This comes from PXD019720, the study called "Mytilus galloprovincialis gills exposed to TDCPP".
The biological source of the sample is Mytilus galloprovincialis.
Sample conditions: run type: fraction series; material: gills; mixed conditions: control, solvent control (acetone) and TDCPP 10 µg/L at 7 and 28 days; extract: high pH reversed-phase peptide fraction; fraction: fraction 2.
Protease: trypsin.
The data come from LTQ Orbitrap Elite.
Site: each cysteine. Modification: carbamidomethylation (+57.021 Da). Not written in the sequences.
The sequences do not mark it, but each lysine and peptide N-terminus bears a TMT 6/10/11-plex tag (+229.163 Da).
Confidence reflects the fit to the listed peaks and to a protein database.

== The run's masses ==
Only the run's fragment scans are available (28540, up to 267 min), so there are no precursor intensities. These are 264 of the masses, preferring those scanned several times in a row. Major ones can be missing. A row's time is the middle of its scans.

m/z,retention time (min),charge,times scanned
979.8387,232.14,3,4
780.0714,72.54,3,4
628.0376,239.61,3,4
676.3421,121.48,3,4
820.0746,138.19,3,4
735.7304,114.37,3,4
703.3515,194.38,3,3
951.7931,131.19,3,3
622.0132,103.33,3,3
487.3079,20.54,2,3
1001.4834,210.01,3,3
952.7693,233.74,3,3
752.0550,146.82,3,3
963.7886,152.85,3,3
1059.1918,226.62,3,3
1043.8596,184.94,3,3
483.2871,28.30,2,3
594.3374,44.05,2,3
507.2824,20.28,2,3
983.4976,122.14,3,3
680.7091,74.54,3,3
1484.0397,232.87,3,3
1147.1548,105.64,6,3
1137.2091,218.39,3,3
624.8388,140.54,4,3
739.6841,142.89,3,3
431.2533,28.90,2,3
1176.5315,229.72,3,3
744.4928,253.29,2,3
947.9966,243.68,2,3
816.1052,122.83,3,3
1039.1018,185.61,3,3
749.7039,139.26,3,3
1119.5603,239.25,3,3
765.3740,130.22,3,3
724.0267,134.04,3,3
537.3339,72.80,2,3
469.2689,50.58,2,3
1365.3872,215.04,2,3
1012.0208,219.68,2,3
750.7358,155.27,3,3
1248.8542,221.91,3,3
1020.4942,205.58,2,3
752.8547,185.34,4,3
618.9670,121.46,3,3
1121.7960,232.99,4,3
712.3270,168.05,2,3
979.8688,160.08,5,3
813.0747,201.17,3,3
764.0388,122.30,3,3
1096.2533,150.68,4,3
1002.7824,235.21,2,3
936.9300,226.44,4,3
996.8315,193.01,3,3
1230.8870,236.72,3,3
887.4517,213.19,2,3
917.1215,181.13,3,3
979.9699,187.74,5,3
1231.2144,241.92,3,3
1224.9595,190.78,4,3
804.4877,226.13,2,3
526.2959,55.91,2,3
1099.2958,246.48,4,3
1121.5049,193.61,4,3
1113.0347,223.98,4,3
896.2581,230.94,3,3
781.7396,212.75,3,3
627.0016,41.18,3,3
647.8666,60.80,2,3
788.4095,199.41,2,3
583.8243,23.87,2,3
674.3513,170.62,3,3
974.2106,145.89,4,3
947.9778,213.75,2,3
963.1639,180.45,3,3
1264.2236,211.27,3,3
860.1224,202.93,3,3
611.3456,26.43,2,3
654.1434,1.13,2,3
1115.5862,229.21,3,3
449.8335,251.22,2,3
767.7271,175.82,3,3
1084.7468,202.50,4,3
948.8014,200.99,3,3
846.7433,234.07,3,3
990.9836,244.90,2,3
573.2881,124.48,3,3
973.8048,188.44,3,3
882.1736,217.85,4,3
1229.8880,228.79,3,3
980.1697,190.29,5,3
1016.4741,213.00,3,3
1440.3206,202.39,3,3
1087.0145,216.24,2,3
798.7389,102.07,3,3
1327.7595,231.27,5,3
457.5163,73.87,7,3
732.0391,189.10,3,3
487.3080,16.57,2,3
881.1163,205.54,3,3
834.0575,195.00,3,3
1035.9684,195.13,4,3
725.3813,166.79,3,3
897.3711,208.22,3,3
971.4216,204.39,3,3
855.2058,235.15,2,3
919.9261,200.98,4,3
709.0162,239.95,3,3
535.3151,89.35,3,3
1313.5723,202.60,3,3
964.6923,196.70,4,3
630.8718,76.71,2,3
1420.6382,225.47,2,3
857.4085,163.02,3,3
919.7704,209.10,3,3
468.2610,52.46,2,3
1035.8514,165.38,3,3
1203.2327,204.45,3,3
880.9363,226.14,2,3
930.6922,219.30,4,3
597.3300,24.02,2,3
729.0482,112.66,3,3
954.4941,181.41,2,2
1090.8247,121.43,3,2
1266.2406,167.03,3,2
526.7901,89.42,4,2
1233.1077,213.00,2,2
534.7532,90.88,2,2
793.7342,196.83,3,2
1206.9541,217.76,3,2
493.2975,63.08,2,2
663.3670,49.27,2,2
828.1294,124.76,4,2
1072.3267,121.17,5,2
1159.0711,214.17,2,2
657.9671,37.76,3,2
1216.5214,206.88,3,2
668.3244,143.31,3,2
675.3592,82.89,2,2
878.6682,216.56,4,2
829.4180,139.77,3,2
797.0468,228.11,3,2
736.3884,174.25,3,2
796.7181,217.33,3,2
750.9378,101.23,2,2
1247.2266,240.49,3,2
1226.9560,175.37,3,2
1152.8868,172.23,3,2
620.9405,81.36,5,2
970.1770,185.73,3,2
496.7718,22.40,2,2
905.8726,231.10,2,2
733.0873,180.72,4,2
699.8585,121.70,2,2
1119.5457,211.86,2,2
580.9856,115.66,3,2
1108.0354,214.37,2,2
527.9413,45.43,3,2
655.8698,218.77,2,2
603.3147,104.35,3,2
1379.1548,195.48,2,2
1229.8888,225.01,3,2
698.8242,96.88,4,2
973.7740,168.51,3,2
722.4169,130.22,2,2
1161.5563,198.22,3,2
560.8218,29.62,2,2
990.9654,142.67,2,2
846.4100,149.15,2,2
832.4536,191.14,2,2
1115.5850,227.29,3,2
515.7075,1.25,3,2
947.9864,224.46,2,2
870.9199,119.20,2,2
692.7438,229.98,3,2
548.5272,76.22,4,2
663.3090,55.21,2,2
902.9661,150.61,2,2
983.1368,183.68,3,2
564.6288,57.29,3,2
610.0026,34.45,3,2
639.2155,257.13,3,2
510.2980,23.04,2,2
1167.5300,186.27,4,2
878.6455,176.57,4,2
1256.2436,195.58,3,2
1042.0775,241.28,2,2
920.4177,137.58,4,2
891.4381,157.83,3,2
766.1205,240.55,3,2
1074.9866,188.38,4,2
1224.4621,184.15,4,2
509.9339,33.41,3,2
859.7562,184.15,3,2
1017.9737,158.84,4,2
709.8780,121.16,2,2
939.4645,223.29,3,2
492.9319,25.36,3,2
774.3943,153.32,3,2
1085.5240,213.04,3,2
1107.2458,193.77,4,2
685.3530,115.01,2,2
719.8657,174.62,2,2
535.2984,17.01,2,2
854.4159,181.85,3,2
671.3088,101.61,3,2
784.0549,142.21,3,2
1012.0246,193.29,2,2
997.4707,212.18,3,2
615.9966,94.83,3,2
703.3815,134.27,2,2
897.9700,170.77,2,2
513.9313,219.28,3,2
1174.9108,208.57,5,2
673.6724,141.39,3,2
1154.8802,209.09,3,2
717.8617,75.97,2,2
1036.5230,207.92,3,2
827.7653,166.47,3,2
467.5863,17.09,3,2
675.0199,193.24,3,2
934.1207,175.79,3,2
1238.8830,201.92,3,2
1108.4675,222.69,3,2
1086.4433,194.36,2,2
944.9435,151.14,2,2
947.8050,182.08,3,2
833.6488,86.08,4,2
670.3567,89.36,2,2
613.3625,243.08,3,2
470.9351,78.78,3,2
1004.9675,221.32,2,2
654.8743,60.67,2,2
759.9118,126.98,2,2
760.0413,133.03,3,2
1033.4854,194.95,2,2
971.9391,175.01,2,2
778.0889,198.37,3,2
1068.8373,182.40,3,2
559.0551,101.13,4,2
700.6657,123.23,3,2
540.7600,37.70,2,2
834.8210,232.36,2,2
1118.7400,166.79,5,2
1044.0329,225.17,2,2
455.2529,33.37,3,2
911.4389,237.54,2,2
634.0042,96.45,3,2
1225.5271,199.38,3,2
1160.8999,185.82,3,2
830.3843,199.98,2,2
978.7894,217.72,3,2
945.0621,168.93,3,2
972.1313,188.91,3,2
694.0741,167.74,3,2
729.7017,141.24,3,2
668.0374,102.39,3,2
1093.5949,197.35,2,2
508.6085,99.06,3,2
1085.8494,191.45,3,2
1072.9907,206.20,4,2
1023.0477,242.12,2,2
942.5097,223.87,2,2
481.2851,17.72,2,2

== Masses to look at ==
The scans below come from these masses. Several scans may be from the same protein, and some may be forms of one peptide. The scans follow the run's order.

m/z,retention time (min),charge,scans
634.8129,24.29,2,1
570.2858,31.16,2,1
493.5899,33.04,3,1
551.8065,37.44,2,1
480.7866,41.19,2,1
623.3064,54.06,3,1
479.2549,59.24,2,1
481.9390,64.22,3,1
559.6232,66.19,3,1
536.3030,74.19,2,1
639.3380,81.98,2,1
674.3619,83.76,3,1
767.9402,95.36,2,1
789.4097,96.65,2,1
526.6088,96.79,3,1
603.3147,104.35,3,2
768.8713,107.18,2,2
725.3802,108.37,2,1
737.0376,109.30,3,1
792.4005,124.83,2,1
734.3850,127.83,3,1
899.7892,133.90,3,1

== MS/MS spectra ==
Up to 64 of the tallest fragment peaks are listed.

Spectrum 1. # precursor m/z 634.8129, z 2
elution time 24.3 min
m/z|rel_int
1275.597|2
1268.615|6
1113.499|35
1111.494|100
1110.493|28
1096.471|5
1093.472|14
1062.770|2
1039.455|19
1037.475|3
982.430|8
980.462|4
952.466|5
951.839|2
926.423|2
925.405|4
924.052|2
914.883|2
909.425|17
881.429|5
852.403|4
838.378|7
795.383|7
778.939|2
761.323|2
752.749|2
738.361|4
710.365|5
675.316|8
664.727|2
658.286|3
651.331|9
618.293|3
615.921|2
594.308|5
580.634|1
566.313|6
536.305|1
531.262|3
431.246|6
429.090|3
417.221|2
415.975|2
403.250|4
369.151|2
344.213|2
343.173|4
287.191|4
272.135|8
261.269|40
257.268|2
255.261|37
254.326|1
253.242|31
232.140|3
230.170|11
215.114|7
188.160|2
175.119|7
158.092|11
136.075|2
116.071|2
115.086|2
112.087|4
Ions assigned: Imm-R-NH3 = 112.09 | Imm-Y = 136.08 | y1-NH3 = 158.09 | y1 = 175.12 | y2-NH3 = 215.11 | intact tag = 230.17 | y2 = 232.14 | y3-NH3 = 272.14 | b1 = 287.19 | y4-NH3 = 343.17 | b2 = 344.21 | a3 = 403.25 | y5 = 417.22 | b3 = 431.25 | y7 = 531.26 | a4 = 566.31 | b4 = 594.31 | y8 = 618.29 | b5 = 651.33 | y9-NH3 = 658.29 | y9 = 675.32 | a6 = 710.37 | b6 = 738.36 | b7 = 795.38 | y10 = 838.38 | b8 = 852.40 | a9 = 881.43 | b9 = 909.43 | y11 = 925.41 | a10 = 952.47 | b10 = 980.46 | y12 = 982.43 | b11 = 1037.48 | parent = 1268.62
What it could be:
#1 GGSYGSGGGAGGR - 99%

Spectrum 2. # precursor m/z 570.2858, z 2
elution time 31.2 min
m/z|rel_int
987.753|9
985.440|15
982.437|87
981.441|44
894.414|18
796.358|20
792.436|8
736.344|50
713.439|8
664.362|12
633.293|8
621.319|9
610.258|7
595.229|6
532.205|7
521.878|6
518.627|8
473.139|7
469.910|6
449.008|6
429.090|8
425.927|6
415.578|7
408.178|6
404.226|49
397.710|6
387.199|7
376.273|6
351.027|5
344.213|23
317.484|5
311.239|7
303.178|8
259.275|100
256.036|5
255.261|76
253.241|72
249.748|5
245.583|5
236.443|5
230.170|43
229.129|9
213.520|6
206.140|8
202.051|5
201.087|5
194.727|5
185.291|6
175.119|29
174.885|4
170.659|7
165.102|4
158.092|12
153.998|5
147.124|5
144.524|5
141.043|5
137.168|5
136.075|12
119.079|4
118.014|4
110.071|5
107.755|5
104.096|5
Ions assigned: Imm-Y = 136.08 | y1-NH3 = 158.09 | y1 = 175.12 | y2-NH3 = 229.13 | intact tag = 230.17 | y3 = 303.18 | b1 = 344.21 | y4-NH3 = 387.20 | y4 = 404.23 | b4 = 621.32 | y7 = 633.29 | b5 = 736.34 | y8 = 796.36 | b7 = 894.41
What it could be:
#1 NYGGDTGAR - 95%

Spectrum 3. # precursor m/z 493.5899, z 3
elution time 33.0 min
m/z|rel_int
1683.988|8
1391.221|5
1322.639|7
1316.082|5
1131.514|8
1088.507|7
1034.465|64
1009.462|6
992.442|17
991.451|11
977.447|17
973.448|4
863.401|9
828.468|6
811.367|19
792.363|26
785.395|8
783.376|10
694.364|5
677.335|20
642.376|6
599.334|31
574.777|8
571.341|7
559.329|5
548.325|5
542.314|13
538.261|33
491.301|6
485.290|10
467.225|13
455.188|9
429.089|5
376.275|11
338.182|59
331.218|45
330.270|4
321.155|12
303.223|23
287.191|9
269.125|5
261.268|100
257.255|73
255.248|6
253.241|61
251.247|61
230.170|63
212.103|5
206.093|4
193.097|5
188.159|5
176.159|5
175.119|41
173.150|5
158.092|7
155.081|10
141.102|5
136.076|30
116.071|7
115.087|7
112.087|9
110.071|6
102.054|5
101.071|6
Ions assigned: Imm-E = 102.05 | Imm-R-NH3 = 112.09 | Imm-Y = 136.08 | int. PG = 155.08 | y1-NH3 = 158.09 | y1 = 175.12 | int. PGG = 212.10 | intact tag = 230.17 | int. PGGG = 269.13 | a1 = 303.22 | y2-NH3 = 321.16 | b1 = 331.22 | y2 = 338.18 | int. PGGGAD = 455.19 | y3 = 467.23 | b3 = 485.29 | y4 = 538.26 | b4 = 542.31 | a5 = 571.34 | y11++ = 574.78 | b5 = 599.33 | y5-NH3 = 677.34 | y5 = 694.36 | b7 = 785.40 | y6-NH3 = 792.36 | y7-NH3 = 863.40 | y9-NH3 = 977.45 | y10-NH3 = 1034.47 | y11-NH3 = 1131.51
What it could be:
#1 TPGGGADRAEYR - 99%

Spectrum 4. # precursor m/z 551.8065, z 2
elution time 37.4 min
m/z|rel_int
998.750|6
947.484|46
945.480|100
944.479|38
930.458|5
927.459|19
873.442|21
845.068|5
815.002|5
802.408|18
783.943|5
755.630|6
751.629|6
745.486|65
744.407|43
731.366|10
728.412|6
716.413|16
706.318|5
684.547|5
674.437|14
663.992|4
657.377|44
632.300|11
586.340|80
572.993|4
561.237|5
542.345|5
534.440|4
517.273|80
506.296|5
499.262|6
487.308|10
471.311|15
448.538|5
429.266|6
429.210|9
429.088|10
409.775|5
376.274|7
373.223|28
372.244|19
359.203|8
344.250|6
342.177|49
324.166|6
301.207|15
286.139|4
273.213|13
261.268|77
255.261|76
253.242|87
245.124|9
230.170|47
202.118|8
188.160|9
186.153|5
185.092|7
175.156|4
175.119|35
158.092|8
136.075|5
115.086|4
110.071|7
Ions assigned: y1-NH3 = 158.09 | y1 = 175.12 | intact tag = 230.17 | y2-NH3 = 245.12 | a1 = 273.21 | int. AVD = 286.14 | b1 = 301.21 | y3-NH3 = 342.18 | a2 = 344.25 | y3 = 359.20 | b2 = 372.24 | y4-NH3 = 429.21 | b3 = 471.31 | y5-H2O = 499.26 | y5 = 517.27 | b4 = 586.34 | y6 = 632.30 | b5 = 657.38 | a6 = 716.41 | y7 = 731.37 | b6 = 744.41 | y8 = 802.41
What it could be:
#1 AAVDASPSR - 98%

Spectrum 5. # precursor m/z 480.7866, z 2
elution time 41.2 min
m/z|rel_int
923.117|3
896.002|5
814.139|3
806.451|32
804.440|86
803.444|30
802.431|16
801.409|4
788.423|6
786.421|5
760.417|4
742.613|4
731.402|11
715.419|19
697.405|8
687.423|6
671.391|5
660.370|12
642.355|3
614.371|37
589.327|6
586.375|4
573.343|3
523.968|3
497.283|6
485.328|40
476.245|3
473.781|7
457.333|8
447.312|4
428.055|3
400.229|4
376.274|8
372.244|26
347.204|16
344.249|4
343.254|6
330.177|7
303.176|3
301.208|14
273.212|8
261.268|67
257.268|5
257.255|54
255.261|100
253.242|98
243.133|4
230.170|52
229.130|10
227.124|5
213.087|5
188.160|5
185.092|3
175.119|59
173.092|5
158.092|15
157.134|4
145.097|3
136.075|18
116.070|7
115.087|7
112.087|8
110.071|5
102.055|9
Ions assigned: Imm-E = 102.06 | Imm-R-NH3 = 112.09 | y1-NH3 = 158.09 | y1 = 175.12 | y2-NH3 = 229.13 | intact tag = 230.17 | a1 = 273.21 | b1 = 301.21 | y3-NH3 = 330.18 | a2 = 344.25 | y3 = 347.20 | b2 = 372.24 | a3 = 457.33 | y4 = 476.25 | b3 = 485.33 | a4 = 586.38 | y5 = 589.33 | b4 = 614.37 | y6-H2O = 642.36 | y6 = 660.37 | a5 = 687.42 | b5-H2O = 697.41 | b5 = 715.42
What it could be:
#1 AAIETAR - 95%

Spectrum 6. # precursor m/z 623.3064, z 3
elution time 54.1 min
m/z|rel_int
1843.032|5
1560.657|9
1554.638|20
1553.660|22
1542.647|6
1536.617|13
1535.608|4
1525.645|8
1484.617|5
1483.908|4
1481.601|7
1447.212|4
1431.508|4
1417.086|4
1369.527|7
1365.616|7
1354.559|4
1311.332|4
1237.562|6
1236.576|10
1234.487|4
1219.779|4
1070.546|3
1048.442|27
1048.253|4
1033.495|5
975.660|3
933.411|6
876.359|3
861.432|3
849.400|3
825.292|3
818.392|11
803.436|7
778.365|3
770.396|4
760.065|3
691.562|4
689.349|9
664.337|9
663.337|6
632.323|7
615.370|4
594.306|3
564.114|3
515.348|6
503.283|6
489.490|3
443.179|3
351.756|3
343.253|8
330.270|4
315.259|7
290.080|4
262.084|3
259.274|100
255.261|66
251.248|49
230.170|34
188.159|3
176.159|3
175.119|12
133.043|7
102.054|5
Ions assigned: Imm-E = 102.05 | Imm-C(cam) = 133.04 | y1 = 175.12 | intact tag = 230.17 | a1 = 315.26 | b1 = 343.25 | b2 = 503.28 | y2-NH3 = 515.35 | b3 = 632.32 | b4 = 689.35 | y4-NH3 = 803.44 | b5 = 818.39 | b6 = 933.41 | y6-NH3 = 1033.50 | b7 = 1048.44 | y8 = 1236.58 | y9 = 1365.62 | y10 = 1525.65
What it could be:
#1 LCEGEDDQCKR - 99%

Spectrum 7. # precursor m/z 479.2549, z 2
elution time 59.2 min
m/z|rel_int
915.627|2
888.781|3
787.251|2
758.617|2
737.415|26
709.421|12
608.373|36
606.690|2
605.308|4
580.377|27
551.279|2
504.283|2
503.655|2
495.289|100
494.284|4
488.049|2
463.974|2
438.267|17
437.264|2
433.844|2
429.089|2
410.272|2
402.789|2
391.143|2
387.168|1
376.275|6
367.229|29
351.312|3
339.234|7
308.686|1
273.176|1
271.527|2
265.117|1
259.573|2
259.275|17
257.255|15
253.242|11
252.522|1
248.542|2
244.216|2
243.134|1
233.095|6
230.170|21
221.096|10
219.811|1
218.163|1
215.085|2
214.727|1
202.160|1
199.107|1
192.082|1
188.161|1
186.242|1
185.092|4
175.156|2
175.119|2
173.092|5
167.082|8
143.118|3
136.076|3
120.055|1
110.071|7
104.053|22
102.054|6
Ions assigned: Imm-E = 102.05 | Imm-M = 104.05 | Imm-H = 110.07 | y2 = 221.10 | intact tag = 230.17 | int. IE = 243.13 | a1 = 339.23 | b1 = 367.23 | a2 = 410.27 | b2 = 438.27 | b3 = 495.29 | a4 = 580.38 | b4 = 608.37 | a5 = 709.42 | b5 = 737.42
What it could be:
#1 HAGIEMA - 75%
#2 something else - 25%

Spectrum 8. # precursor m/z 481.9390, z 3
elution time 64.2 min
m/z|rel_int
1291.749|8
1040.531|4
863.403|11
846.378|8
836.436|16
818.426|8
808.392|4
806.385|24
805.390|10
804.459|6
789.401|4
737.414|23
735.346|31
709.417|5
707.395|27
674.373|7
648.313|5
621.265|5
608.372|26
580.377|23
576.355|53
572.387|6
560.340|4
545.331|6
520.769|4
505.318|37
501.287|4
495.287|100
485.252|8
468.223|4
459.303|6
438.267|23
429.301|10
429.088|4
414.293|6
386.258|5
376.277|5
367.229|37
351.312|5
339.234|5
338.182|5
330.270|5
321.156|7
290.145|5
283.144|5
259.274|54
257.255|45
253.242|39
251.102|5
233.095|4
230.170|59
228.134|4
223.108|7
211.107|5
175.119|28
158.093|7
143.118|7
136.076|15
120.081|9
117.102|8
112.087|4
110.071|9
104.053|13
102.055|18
Ions assigned: Imm-E = 102.06 | Imm-M = 104.05 | Imm-H = 110.07 | intact tag = 230.17 | a1 = 339.23 | b1 = 367.23 | b2 = 438.27 | b3 = 495.29 | y2 = 505.32 | int. MAK = 560.34 | y3 = 576.36 | a4 = 580.38 | b4 = 608.37 | y4 = 707.40 | a5 = 709.42 | b5 = 737.41 | y5-H2O = 818.43 | y5 = 836.44
What it could be:
#1 HAGIEMAKE - 99%

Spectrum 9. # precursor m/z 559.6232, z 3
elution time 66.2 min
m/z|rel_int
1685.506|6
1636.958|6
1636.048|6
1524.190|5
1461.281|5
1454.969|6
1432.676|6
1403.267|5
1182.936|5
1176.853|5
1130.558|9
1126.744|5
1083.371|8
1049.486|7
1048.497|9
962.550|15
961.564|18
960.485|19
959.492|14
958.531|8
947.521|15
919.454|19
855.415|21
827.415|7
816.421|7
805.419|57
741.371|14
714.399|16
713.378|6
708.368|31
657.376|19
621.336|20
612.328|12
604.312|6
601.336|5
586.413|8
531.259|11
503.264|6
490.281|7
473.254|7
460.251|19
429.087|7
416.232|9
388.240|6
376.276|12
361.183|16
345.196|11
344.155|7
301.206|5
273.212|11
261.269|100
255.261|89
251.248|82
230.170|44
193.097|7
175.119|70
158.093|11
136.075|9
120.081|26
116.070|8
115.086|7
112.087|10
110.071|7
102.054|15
Ions assigned: Imm-E = 102.05 | Imm-R-NH3 = 112.09 | Imm-F = 120.08 | y1-NH3 = 158.09 | y1 = 175.12 | intact tag = 230.17 | y3-NH3 = 344.16 | b1 = 345.20 | y3 = 361.18 | a2 = 388.24 | b2 = 416.23 | b3 = 473.25 | y5-NH3 = 604.31 | b4-NH3 = 612.33 | y5 = 621.34 | y6 = 708.37 | b5-NH3 = 741.37 | y7 = 805.42 | b6-NH3 = 855.42 | y8 = 919.45 | y9 = 1048.50
What it could be:
#1 DAGRENPSFIGER - 99%

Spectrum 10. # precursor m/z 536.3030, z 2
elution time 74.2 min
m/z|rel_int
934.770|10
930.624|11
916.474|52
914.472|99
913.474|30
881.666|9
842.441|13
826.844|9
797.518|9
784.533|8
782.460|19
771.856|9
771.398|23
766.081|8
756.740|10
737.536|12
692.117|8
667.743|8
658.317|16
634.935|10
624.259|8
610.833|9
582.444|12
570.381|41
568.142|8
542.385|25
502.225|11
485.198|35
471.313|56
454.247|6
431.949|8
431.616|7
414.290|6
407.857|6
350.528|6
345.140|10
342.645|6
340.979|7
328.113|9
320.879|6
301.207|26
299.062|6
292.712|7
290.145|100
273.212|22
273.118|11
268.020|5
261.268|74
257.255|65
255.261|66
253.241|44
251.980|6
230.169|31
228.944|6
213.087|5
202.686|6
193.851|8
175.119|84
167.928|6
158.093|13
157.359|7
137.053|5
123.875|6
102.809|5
Ions assigned: y1-NH3 = 158.09 | y1 = 175.12 | intact tag = 230.17 | y2-NH3 = 273.12 | a1 = 273.21 | y2 = 290.15 | b1 = 301.21 | int. PDD = 328.11 | b2 = 414.29 | b3 = 471.31 | y4-NH3 = 485.20 | y4 = 502.23 | a4 = 542.39 | b4 = 570.38 | y6 = 658.32 | y7 = 771.40 | b6 = 782.46
What it could be:
#1 AIGVPDDR - 99%

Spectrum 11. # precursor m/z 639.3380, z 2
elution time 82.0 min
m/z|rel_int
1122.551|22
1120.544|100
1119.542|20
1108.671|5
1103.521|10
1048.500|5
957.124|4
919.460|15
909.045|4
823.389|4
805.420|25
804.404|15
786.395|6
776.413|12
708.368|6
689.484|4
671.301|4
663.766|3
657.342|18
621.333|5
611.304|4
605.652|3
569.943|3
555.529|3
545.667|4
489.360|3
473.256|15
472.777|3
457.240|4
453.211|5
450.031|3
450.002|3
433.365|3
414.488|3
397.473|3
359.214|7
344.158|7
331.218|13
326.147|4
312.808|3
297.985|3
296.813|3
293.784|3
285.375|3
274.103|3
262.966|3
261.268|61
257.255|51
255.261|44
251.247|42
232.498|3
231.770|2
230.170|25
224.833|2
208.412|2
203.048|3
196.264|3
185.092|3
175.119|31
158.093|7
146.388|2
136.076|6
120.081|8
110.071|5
Relative to scan 9, the neutral mass is about 399.19 Da lighter. The peaks in common include scan 9's y1, y5, y6, y7 and y8.
Ions assigned: Imm-F = 120.08 | y1-NH3 = 158.09 | y1 = 175.12 | intact tag = 230.17 | a1 = 331.22 | y3-NH3 = 344.16 | b1 = 359.21 | y4-NH3 = 457.24 | b2 = 473.26 | y5 = 621.33 | b4 = 657.34 | y6 = 708.37 | a5 = 776.41 | b5-H2O = 786.40 | b5 = 804.40 | y7 = 805.42 | y8 = 919.46
What it could be:
#1 ENPSFIGER - 99%

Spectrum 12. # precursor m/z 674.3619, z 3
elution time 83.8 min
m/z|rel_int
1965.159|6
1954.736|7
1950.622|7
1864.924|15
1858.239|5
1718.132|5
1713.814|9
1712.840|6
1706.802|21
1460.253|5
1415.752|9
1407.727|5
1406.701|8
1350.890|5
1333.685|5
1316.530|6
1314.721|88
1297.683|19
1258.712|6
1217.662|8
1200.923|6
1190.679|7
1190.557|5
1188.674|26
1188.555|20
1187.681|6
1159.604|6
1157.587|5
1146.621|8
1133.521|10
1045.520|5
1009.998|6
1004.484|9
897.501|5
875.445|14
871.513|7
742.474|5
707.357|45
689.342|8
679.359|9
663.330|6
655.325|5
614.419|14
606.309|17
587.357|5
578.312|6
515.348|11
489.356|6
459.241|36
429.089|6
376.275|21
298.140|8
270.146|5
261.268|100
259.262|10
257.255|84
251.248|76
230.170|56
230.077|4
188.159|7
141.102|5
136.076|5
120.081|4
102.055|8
Ions assigned: Imm-E = 102.06 | Imm-F = 120.08 | intact tag = 230.17 | int. TPA = 270.15 | int. PAE = 298.14 | y1 = 376.28 | b2 = 459.24 | y2-NH3 = 515.35 | a3 = 578.31 | b3 = 606.31 | y3-NH3 = 614.42 | a4 = 679.36 | b4-H2O = 689.34 | b4 = 707.36 | y4-NH3 = 742.47 | y5-NH3 = 871.51 | b6 = 875.45 | b7 = 1004.48 | b8 = 1133.52 | y7 = 1146.62 | y8 = 1217.66 | y9-NH3 = 1297.68 | y9 = 1314.72 | y10 = 1415.75
What it could be:
#1 NDFTPAEEEQVRK - 99%

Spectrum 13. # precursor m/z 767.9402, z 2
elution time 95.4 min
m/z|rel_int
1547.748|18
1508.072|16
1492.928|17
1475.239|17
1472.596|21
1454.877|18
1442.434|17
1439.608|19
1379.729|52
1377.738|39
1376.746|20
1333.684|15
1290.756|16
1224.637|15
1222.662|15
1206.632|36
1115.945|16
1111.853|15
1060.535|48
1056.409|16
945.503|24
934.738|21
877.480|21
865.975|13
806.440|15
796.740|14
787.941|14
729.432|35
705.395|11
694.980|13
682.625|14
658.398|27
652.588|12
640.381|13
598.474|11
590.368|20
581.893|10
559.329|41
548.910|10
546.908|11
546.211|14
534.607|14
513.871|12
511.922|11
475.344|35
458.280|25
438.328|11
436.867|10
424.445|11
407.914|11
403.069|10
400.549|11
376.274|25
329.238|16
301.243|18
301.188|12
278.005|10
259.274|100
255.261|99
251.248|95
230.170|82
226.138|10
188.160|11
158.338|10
Ions assigned: intact tag = 230.17 | a1 = 301.24 | b1 = 329.24 | y1 = 376.27 | b2 = 458.28 | y2 = 475.34 | b3 = 559.33 | y3 = 590.37 | b4-H2O = 640.38 | b4 = 658.40 | y4 = 705.40 | b5 = 729.43 | y5 = 806.44 | y6 = 877.48 | b7 = 945.50 | b8 = 1060.54 | y9 = 1206.63
What it could be:
#1 VETVATDDVK - 99%

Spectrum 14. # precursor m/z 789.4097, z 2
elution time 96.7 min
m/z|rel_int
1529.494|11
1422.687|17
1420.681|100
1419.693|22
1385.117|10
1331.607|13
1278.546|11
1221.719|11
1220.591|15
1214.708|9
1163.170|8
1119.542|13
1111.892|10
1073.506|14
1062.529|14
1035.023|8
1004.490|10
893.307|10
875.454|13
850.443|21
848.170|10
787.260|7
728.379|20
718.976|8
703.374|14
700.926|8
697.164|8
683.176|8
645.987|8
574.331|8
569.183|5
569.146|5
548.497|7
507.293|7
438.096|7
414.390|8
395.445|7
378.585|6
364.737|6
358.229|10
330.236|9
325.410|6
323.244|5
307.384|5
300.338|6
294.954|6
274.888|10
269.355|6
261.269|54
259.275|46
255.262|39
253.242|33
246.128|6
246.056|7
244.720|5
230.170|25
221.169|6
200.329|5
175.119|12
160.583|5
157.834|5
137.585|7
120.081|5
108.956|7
Ions assigned: Imm-F = 120.08 | y1 = 175.12 | intact tag = 230.17 | a1 = 330.24 | b1 = 358.23 | y5 = 574.33 | y6 = 703.37 | b5 = 728.38 | y7 = 850.44 | b6 = 875.45 | b7 = 1004.49 | y9 = 1062.53 | b8-H2O = 1073.51 | y10 = 1119.54 | y11 = 1220.59
What it could be:
#1 QTGPDFESVNVR - 99%

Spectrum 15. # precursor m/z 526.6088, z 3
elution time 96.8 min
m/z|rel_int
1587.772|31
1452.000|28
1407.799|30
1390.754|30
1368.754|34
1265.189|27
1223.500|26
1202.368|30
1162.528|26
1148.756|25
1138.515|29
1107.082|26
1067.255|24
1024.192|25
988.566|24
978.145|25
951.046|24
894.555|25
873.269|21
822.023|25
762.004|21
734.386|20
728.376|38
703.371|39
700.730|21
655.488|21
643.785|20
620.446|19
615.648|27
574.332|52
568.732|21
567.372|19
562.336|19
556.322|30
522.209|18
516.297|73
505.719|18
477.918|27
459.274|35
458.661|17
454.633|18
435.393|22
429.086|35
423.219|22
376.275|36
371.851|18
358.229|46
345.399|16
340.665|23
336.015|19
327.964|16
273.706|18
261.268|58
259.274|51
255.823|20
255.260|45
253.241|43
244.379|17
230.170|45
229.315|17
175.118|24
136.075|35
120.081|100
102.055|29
Same neutral mass as scan 14, in a different charge state and at about the same time. The peaks in common include that scan's b1, b5, y1, y5 and y6.
Ions assigned: Imm-E = 102.06 | Imm-F = 120.08 | y1 = 175.12 | intact tag = 230.17 | b1 = 358.23 | b2 = 459.27 | b3 = 516.30 | y5-H2O = 556.32 | y5 = 574.33 | y6 = 703.37 | b5 = 728.38
What it could be:
#1 QTGPDFESVNVR - 99%

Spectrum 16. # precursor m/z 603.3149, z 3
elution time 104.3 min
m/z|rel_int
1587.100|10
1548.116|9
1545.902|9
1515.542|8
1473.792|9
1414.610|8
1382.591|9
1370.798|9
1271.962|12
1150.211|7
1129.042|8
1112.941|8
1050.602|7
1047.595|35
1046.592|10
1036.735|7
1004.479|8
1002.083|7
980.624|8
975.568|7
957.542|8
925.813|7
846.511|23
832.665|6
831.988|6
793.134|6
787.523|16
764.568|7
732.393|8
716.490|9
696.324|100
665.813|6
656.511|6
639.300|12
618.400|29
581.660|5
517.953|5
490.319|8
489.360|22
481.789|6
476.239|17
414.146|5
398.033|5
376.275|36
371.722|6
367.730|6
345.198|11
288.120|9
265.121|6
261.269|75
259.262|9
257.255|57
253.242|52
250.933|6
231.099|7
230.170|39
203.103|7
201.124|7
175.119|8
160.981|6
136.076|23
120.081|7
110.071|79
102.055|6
Ions assigned: Imm-E = 102.06 | Imm-H = 110.07 | Imm-Y = 136.08 | intact tag = 230.17 | y1 = 376.28 | b2 = 476.24 | y2 = 489.36 | y3 = 618.40 | b3 = 639.30 | b4 = 696.32 | y5 = 846.51 | y6-H2O = 957.54 | y6 = 975.57
What it could be:
#1 MDYGHEEVELK - 99%

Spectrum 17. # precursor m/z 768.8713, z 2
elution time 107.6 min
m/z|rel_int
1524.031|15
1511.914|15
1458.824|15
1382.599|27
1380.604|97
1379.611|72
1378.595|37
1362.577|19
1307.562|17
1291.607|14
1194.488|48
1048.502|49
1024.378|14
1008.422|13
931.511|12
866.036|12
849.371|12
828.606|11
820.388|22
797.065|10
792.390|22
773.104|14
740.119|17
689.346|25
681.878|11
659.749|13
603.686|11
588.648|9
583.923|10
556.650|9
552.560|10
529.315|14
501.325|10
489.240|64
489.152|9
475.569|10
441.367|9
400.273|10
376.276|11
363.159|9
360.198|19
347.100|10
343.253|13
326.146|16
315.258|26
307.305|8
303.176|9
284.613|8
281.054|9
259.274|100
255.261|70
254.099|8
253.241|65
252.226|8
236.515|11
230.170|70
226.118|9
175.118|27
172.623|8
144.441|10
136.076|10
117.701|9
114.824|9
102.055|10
Ions assigned: Imm-E = 102.06 | y1 = 175.12 | intact tag = 230.17 | y2 = 303.18 | a1 = 315.26 | b1 = 343.25 | int. GEC = 347.10 | y3 = 360.20 | b2 = 400.27 | y4 = 489.24 | a3 = 501.33 | b3 = 529.32 | b4 = 689.35 | a5 = 792.39 | b5 = 820.39 | y8 = 1008.42 | b7 = 1048.50 | y10 = 1194.49
What it could be:
#1 IGECMLDEGQR - 99%

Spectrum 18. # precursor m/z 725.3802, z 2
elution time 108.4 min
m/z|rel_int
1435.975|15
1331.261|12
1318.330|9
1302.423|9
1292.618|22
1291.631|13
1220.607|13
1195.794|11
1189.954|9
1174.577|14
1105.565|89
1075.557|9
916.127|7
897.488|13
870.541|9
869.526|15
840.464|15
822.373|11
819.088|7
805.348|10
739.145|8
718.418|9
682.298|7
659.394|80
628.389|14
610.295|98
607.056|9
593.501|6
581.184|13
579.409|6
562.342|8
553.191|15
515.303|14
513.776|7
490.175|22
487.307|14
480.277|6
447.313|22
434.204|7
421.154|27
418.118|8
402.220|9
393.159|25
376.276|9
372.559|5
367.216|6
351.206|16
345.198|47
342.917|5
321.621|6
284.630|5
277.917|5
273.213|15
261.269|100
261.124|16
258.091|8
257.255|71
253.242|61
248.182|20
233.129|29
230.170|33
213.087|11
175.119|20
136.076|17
Ions assigned: Imm-Y = 136.08 | y1 = 175.12 | intact tag = 230.17 | b1 = 345.20 | b2 = 402.22 | a3 = 487.31 | b3 = 515.30 | y5 = 610.30 | b4 = 628.39 | y7-NH3 = 805.35 | y7 = 822.37 | b6 = 840.46 | b7 = 897.49 | y10 = 1105.57
What it could be:
#1 N[Deamidated]GILPDGTYNR - 99%

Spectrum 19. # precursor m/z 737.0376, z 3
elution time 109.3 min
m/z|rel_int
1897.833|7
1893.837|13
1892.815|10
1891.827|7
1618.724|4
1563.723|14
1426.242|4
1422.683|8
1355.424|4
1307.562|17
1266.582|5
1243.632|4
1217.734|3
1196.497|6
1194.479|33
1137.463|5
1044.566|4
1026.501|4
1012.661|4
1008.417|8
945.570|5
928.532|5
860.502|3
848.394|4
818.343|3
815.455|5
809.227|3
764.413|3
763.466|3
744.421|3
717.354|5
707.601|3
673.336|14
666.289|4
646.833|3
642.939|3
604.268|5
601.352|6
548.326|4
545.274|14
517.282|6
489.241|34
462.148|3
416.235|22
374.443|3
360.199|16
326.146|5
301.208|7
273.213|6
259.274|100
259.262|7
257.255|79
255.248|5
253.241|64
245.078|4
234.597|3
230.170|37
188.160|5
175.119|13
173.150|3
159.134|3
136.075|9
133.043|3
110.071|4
Relative to scan 17, the neutral mass is about 672.36 Da heavier. Shared peaks include that scan's y1, y3, y4, y8 and y10.
Ions assigned: Imm-C(cam) = 133.04 | y1 = 175.12 | intact tag = 230.17 | a1 = 273.21 | b1 = 301.21 | y3 = 360.20 | b2 = 416.24 | y4 = 489.24 | a3 = 517.28 | b3 = 545.27 | b7++ = 601.35 | y5 = 604.27 | y6 = 717.35 | y7 = 848.39 | y8 = 1008.42 | y9 = 1137.46 | y10 = 1194.48 | y11 = 1307.56
What it could be:
#1 ADEKIGECMLDEGQR - 99%

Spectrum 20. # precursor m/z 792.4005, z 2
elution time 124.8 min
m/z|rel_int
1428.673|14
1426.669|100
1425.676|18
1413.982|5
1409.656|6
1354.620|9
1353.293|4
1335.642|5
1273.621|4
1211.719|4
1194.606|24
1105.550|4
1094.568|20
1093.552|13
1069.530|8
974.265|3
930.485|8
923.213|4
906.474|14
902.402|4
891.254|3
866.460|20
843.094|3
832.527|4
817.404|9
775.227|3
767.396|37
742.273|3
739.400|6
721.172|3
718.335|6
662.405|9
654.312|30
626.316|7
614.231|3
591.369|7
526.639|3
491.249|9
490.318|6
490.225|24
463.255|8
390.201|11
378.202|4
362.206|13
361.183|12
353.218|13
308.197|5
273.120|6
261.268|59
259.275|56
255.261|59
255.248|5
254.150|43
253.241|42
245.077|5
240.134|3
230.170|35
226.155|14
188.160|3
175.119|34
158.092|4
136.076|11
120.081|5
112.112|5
Ions assigned: Imm-Y = 136.08 | y1-NH3 = 158.09 | y1 = 175.12 | intact tag = 230.17 | y2-NH3 = 273.12 | y3 = 361.18 | a1 = 362.21 | int. TYL = 378.20 | b1 = 390.20 | a2 = 463.26 | y4 = 490.23 | b2 = 491.25 | a3 = 626.32 | b3 = 654.31 | y6 = 718.34 | a4 = 739.40 | b4 = 767.40 | y7 = 817.40 | b5 = 866.46 | y8 = 930.49 | y9 = 1093.55 | b7 = 1094.57 | y10 = 1194.61
What it could be:
#1 CTYLVLDEADR - 90%
#2 CTYIVLDEADR - 10%
I/L variants: identical fragment masses.

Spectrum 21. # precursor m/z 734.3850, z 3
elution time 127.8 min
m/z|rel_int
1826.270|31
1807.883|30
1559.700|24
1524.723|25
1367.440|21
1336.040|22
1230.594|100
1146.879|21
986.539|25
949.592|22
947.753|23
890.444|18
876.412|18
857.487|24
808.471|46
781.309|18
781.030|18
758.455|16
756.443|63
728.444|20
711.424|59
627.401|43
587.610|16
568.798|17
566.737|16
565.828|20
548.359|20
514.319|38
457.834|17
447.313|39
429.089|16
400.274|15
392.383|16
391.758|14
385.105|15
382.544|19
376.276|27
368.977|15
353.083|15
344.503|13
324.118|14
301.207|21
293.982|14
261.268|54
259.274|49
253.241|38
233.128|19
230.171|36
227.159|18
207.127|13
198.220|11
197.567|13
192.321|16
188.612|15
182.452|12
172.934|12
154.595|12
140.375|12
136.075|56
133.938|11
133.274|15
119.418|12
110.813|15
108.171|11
Ions assigned: Imm-Y = 136.08 | intact tag = 230.17 | b1 = 301.21 | y1 = 376.28 | b2 = 400.27 | y2 = 447.31 | b4 = 514.32 | y3 = 548.36 | b5 = 627.40 | y4 = 711.42 | a6 = 728.44 | b6 = 756.44 | y5 = 808.47 | b7 = 857.49 | b8 = 986.54 | b10 = 1230.59
What it could be:
#1 AVGGLETEEDYPYTAK - 99%

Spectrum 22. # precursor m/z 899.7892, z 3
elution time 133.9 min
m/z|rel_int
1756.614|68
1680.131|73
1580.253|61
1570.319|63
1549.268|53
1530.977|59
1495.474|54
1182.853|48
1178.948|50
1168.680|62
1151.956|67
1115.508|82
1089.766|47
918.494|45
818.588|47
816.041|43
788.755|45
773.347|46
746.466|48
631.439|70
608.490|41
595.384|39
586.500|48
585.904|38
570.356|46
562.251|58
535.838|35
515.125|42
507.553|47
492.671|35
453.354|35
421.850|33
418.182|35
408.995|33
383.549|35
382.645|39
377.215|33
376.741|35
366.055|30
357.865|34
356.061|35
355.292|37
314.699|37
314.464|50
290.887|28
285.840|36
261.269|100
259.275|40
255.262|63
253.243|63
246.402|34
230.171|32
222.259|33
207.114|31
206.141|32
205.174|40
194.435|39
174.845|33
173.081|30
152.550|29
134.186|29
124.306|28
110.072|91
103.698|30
Ions assigned: Imm-H = 110.07 | intact tag = 230.17 | b3 = 562.25 | y4 = 631.44 | y5 = 746.47 | b5 = 773.35 | b8 = 1115.51 | y9 = 1168.68
What it could be:
#1 GCDPNVQDIEGDTALHDAIAK - 90%

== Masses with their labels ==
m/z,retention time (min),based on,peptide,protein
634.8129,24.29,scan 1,GGSYGSGGGAGGR,RNA helicase (A0A8B6EXN2)
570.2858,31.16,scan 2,NYGGDTGAR,RING-type E3 ubiquitin transferase (A0A8B6ES16)
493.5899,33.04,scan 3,TPGGGADRAEYR,Small subunit ribosomal protein S10e (A0A8B6F519)
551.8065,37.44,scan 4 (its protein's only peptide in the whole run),AAVDASPSR,Centrosomal protein CEP95 (A0A8B6G3M3) (rests on one peptide)
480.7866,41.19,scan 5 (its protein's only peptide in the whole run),AAIETAR,DED domain-containing protein (A0A3L5TV44) (rests on one peptide)
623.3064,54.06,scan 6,LCEGEDDQCKR,Uncharacterized protein (A0A8B6CU91)
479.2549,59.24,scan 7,HAGIEMA (uncertain),"Uncharacterized protein (A0A8B6CU91), if the peptide is right"
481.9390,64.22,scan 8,HAGIEMAKE,Uncharacterized protein (A0A8B6CU91)
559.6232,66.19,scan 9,DAGRENPSFIGER,Transporter (A0A8B6HIQ2)
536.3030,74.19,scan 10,AIGVPDDR,Uncharacterized protein (A0A8B6EYQ6)
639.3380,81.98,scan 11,ENPSFIGER,Transporter (A0A8B6HIQ2)
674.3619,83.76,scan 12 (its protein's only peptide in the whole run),NDFTPAEEEQVRK,S-phase kinase-associated protein 1 (A0A8B6F7R2) (rests on one peptide)
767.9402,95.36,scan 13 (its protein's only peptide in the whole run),VETVATDDVK,Resistance to inhibitors of cholinesterase protein 3 N-terminal domain-containing protein (A0A8B6ED30) (rests on one peptide)
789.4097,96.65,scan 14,QTGPDFESVNVR,Uncharacterized protein (A0A8B6EYQ6)
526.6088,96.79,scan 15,QTGPDFESVNVR,Uncharacterized protein (A0A8B6EYQ6)
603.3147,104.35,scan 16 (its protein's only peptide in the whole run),MDYGHEEVELK,Glutamate synthase (NADPH/NADH) (A0A8B6CAD4) (rests on one peptide)
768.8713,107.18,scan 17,IGECMLDEGQR,Uncharacterized protein (A0A8B6CU91)
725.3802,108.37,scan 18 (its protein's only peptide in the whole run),N[Deamidated]GILPDGTYNR,Apextrin C-terminal domain-containing protein (A0A8B6ECZ6) (rests on one peptide)
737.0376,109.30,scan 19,ADEKIGECMLDEGQR,Uncharacterized protein (A0A8B6CU91)
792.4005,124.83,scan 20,CTYLVLDEADR,RNA helicase (A0A8B6EXN2)
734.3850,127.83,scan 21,AVGGLETEEDYPYTAK,Cathepsin L (A0A8B6ERX1)
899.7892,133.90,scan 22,GCDPNVQDIEGDTALHDAIAK,RING-type E3 ubiquitin transferase (A0A8B6ES16)

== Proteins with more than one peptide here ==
- Scans 1 and 20: 2 peptides of RNA helicase (MGAL_10B000957, A0A8B6EXN2). These scans cover residues 288-298 and 570-582 of its 731 residues.
- Scans 2 and 22: 2 peptides of RING-type E3 ubiquitin transferase (MGAL_10B066650, A0A8B6ES16). These scans cover residues 174-182 and 571-591 of its 859 residues.
- Scans 6, 8, 17 and 19: 4 peptides of Uncharacterized protein (MGAL_10B083169, A0A8B6CU91). These scans cover residues 76-84 and 105-130 of its 242 residues. Scan 7 may belong here too.
- Scans 9 and 11: 2 peptides of Transporter (MGAL_10B032290, A0A8B6HIQ2). These scans cover residues 683-695 of its 696 residues.
- Scans 10, 14 and 15: 2 peptides of Uncharacterized protein (MGAL_10B036217, A0A8B6EYQ6). These scans cover residues 22-29 and 100-111 of its 136 residues.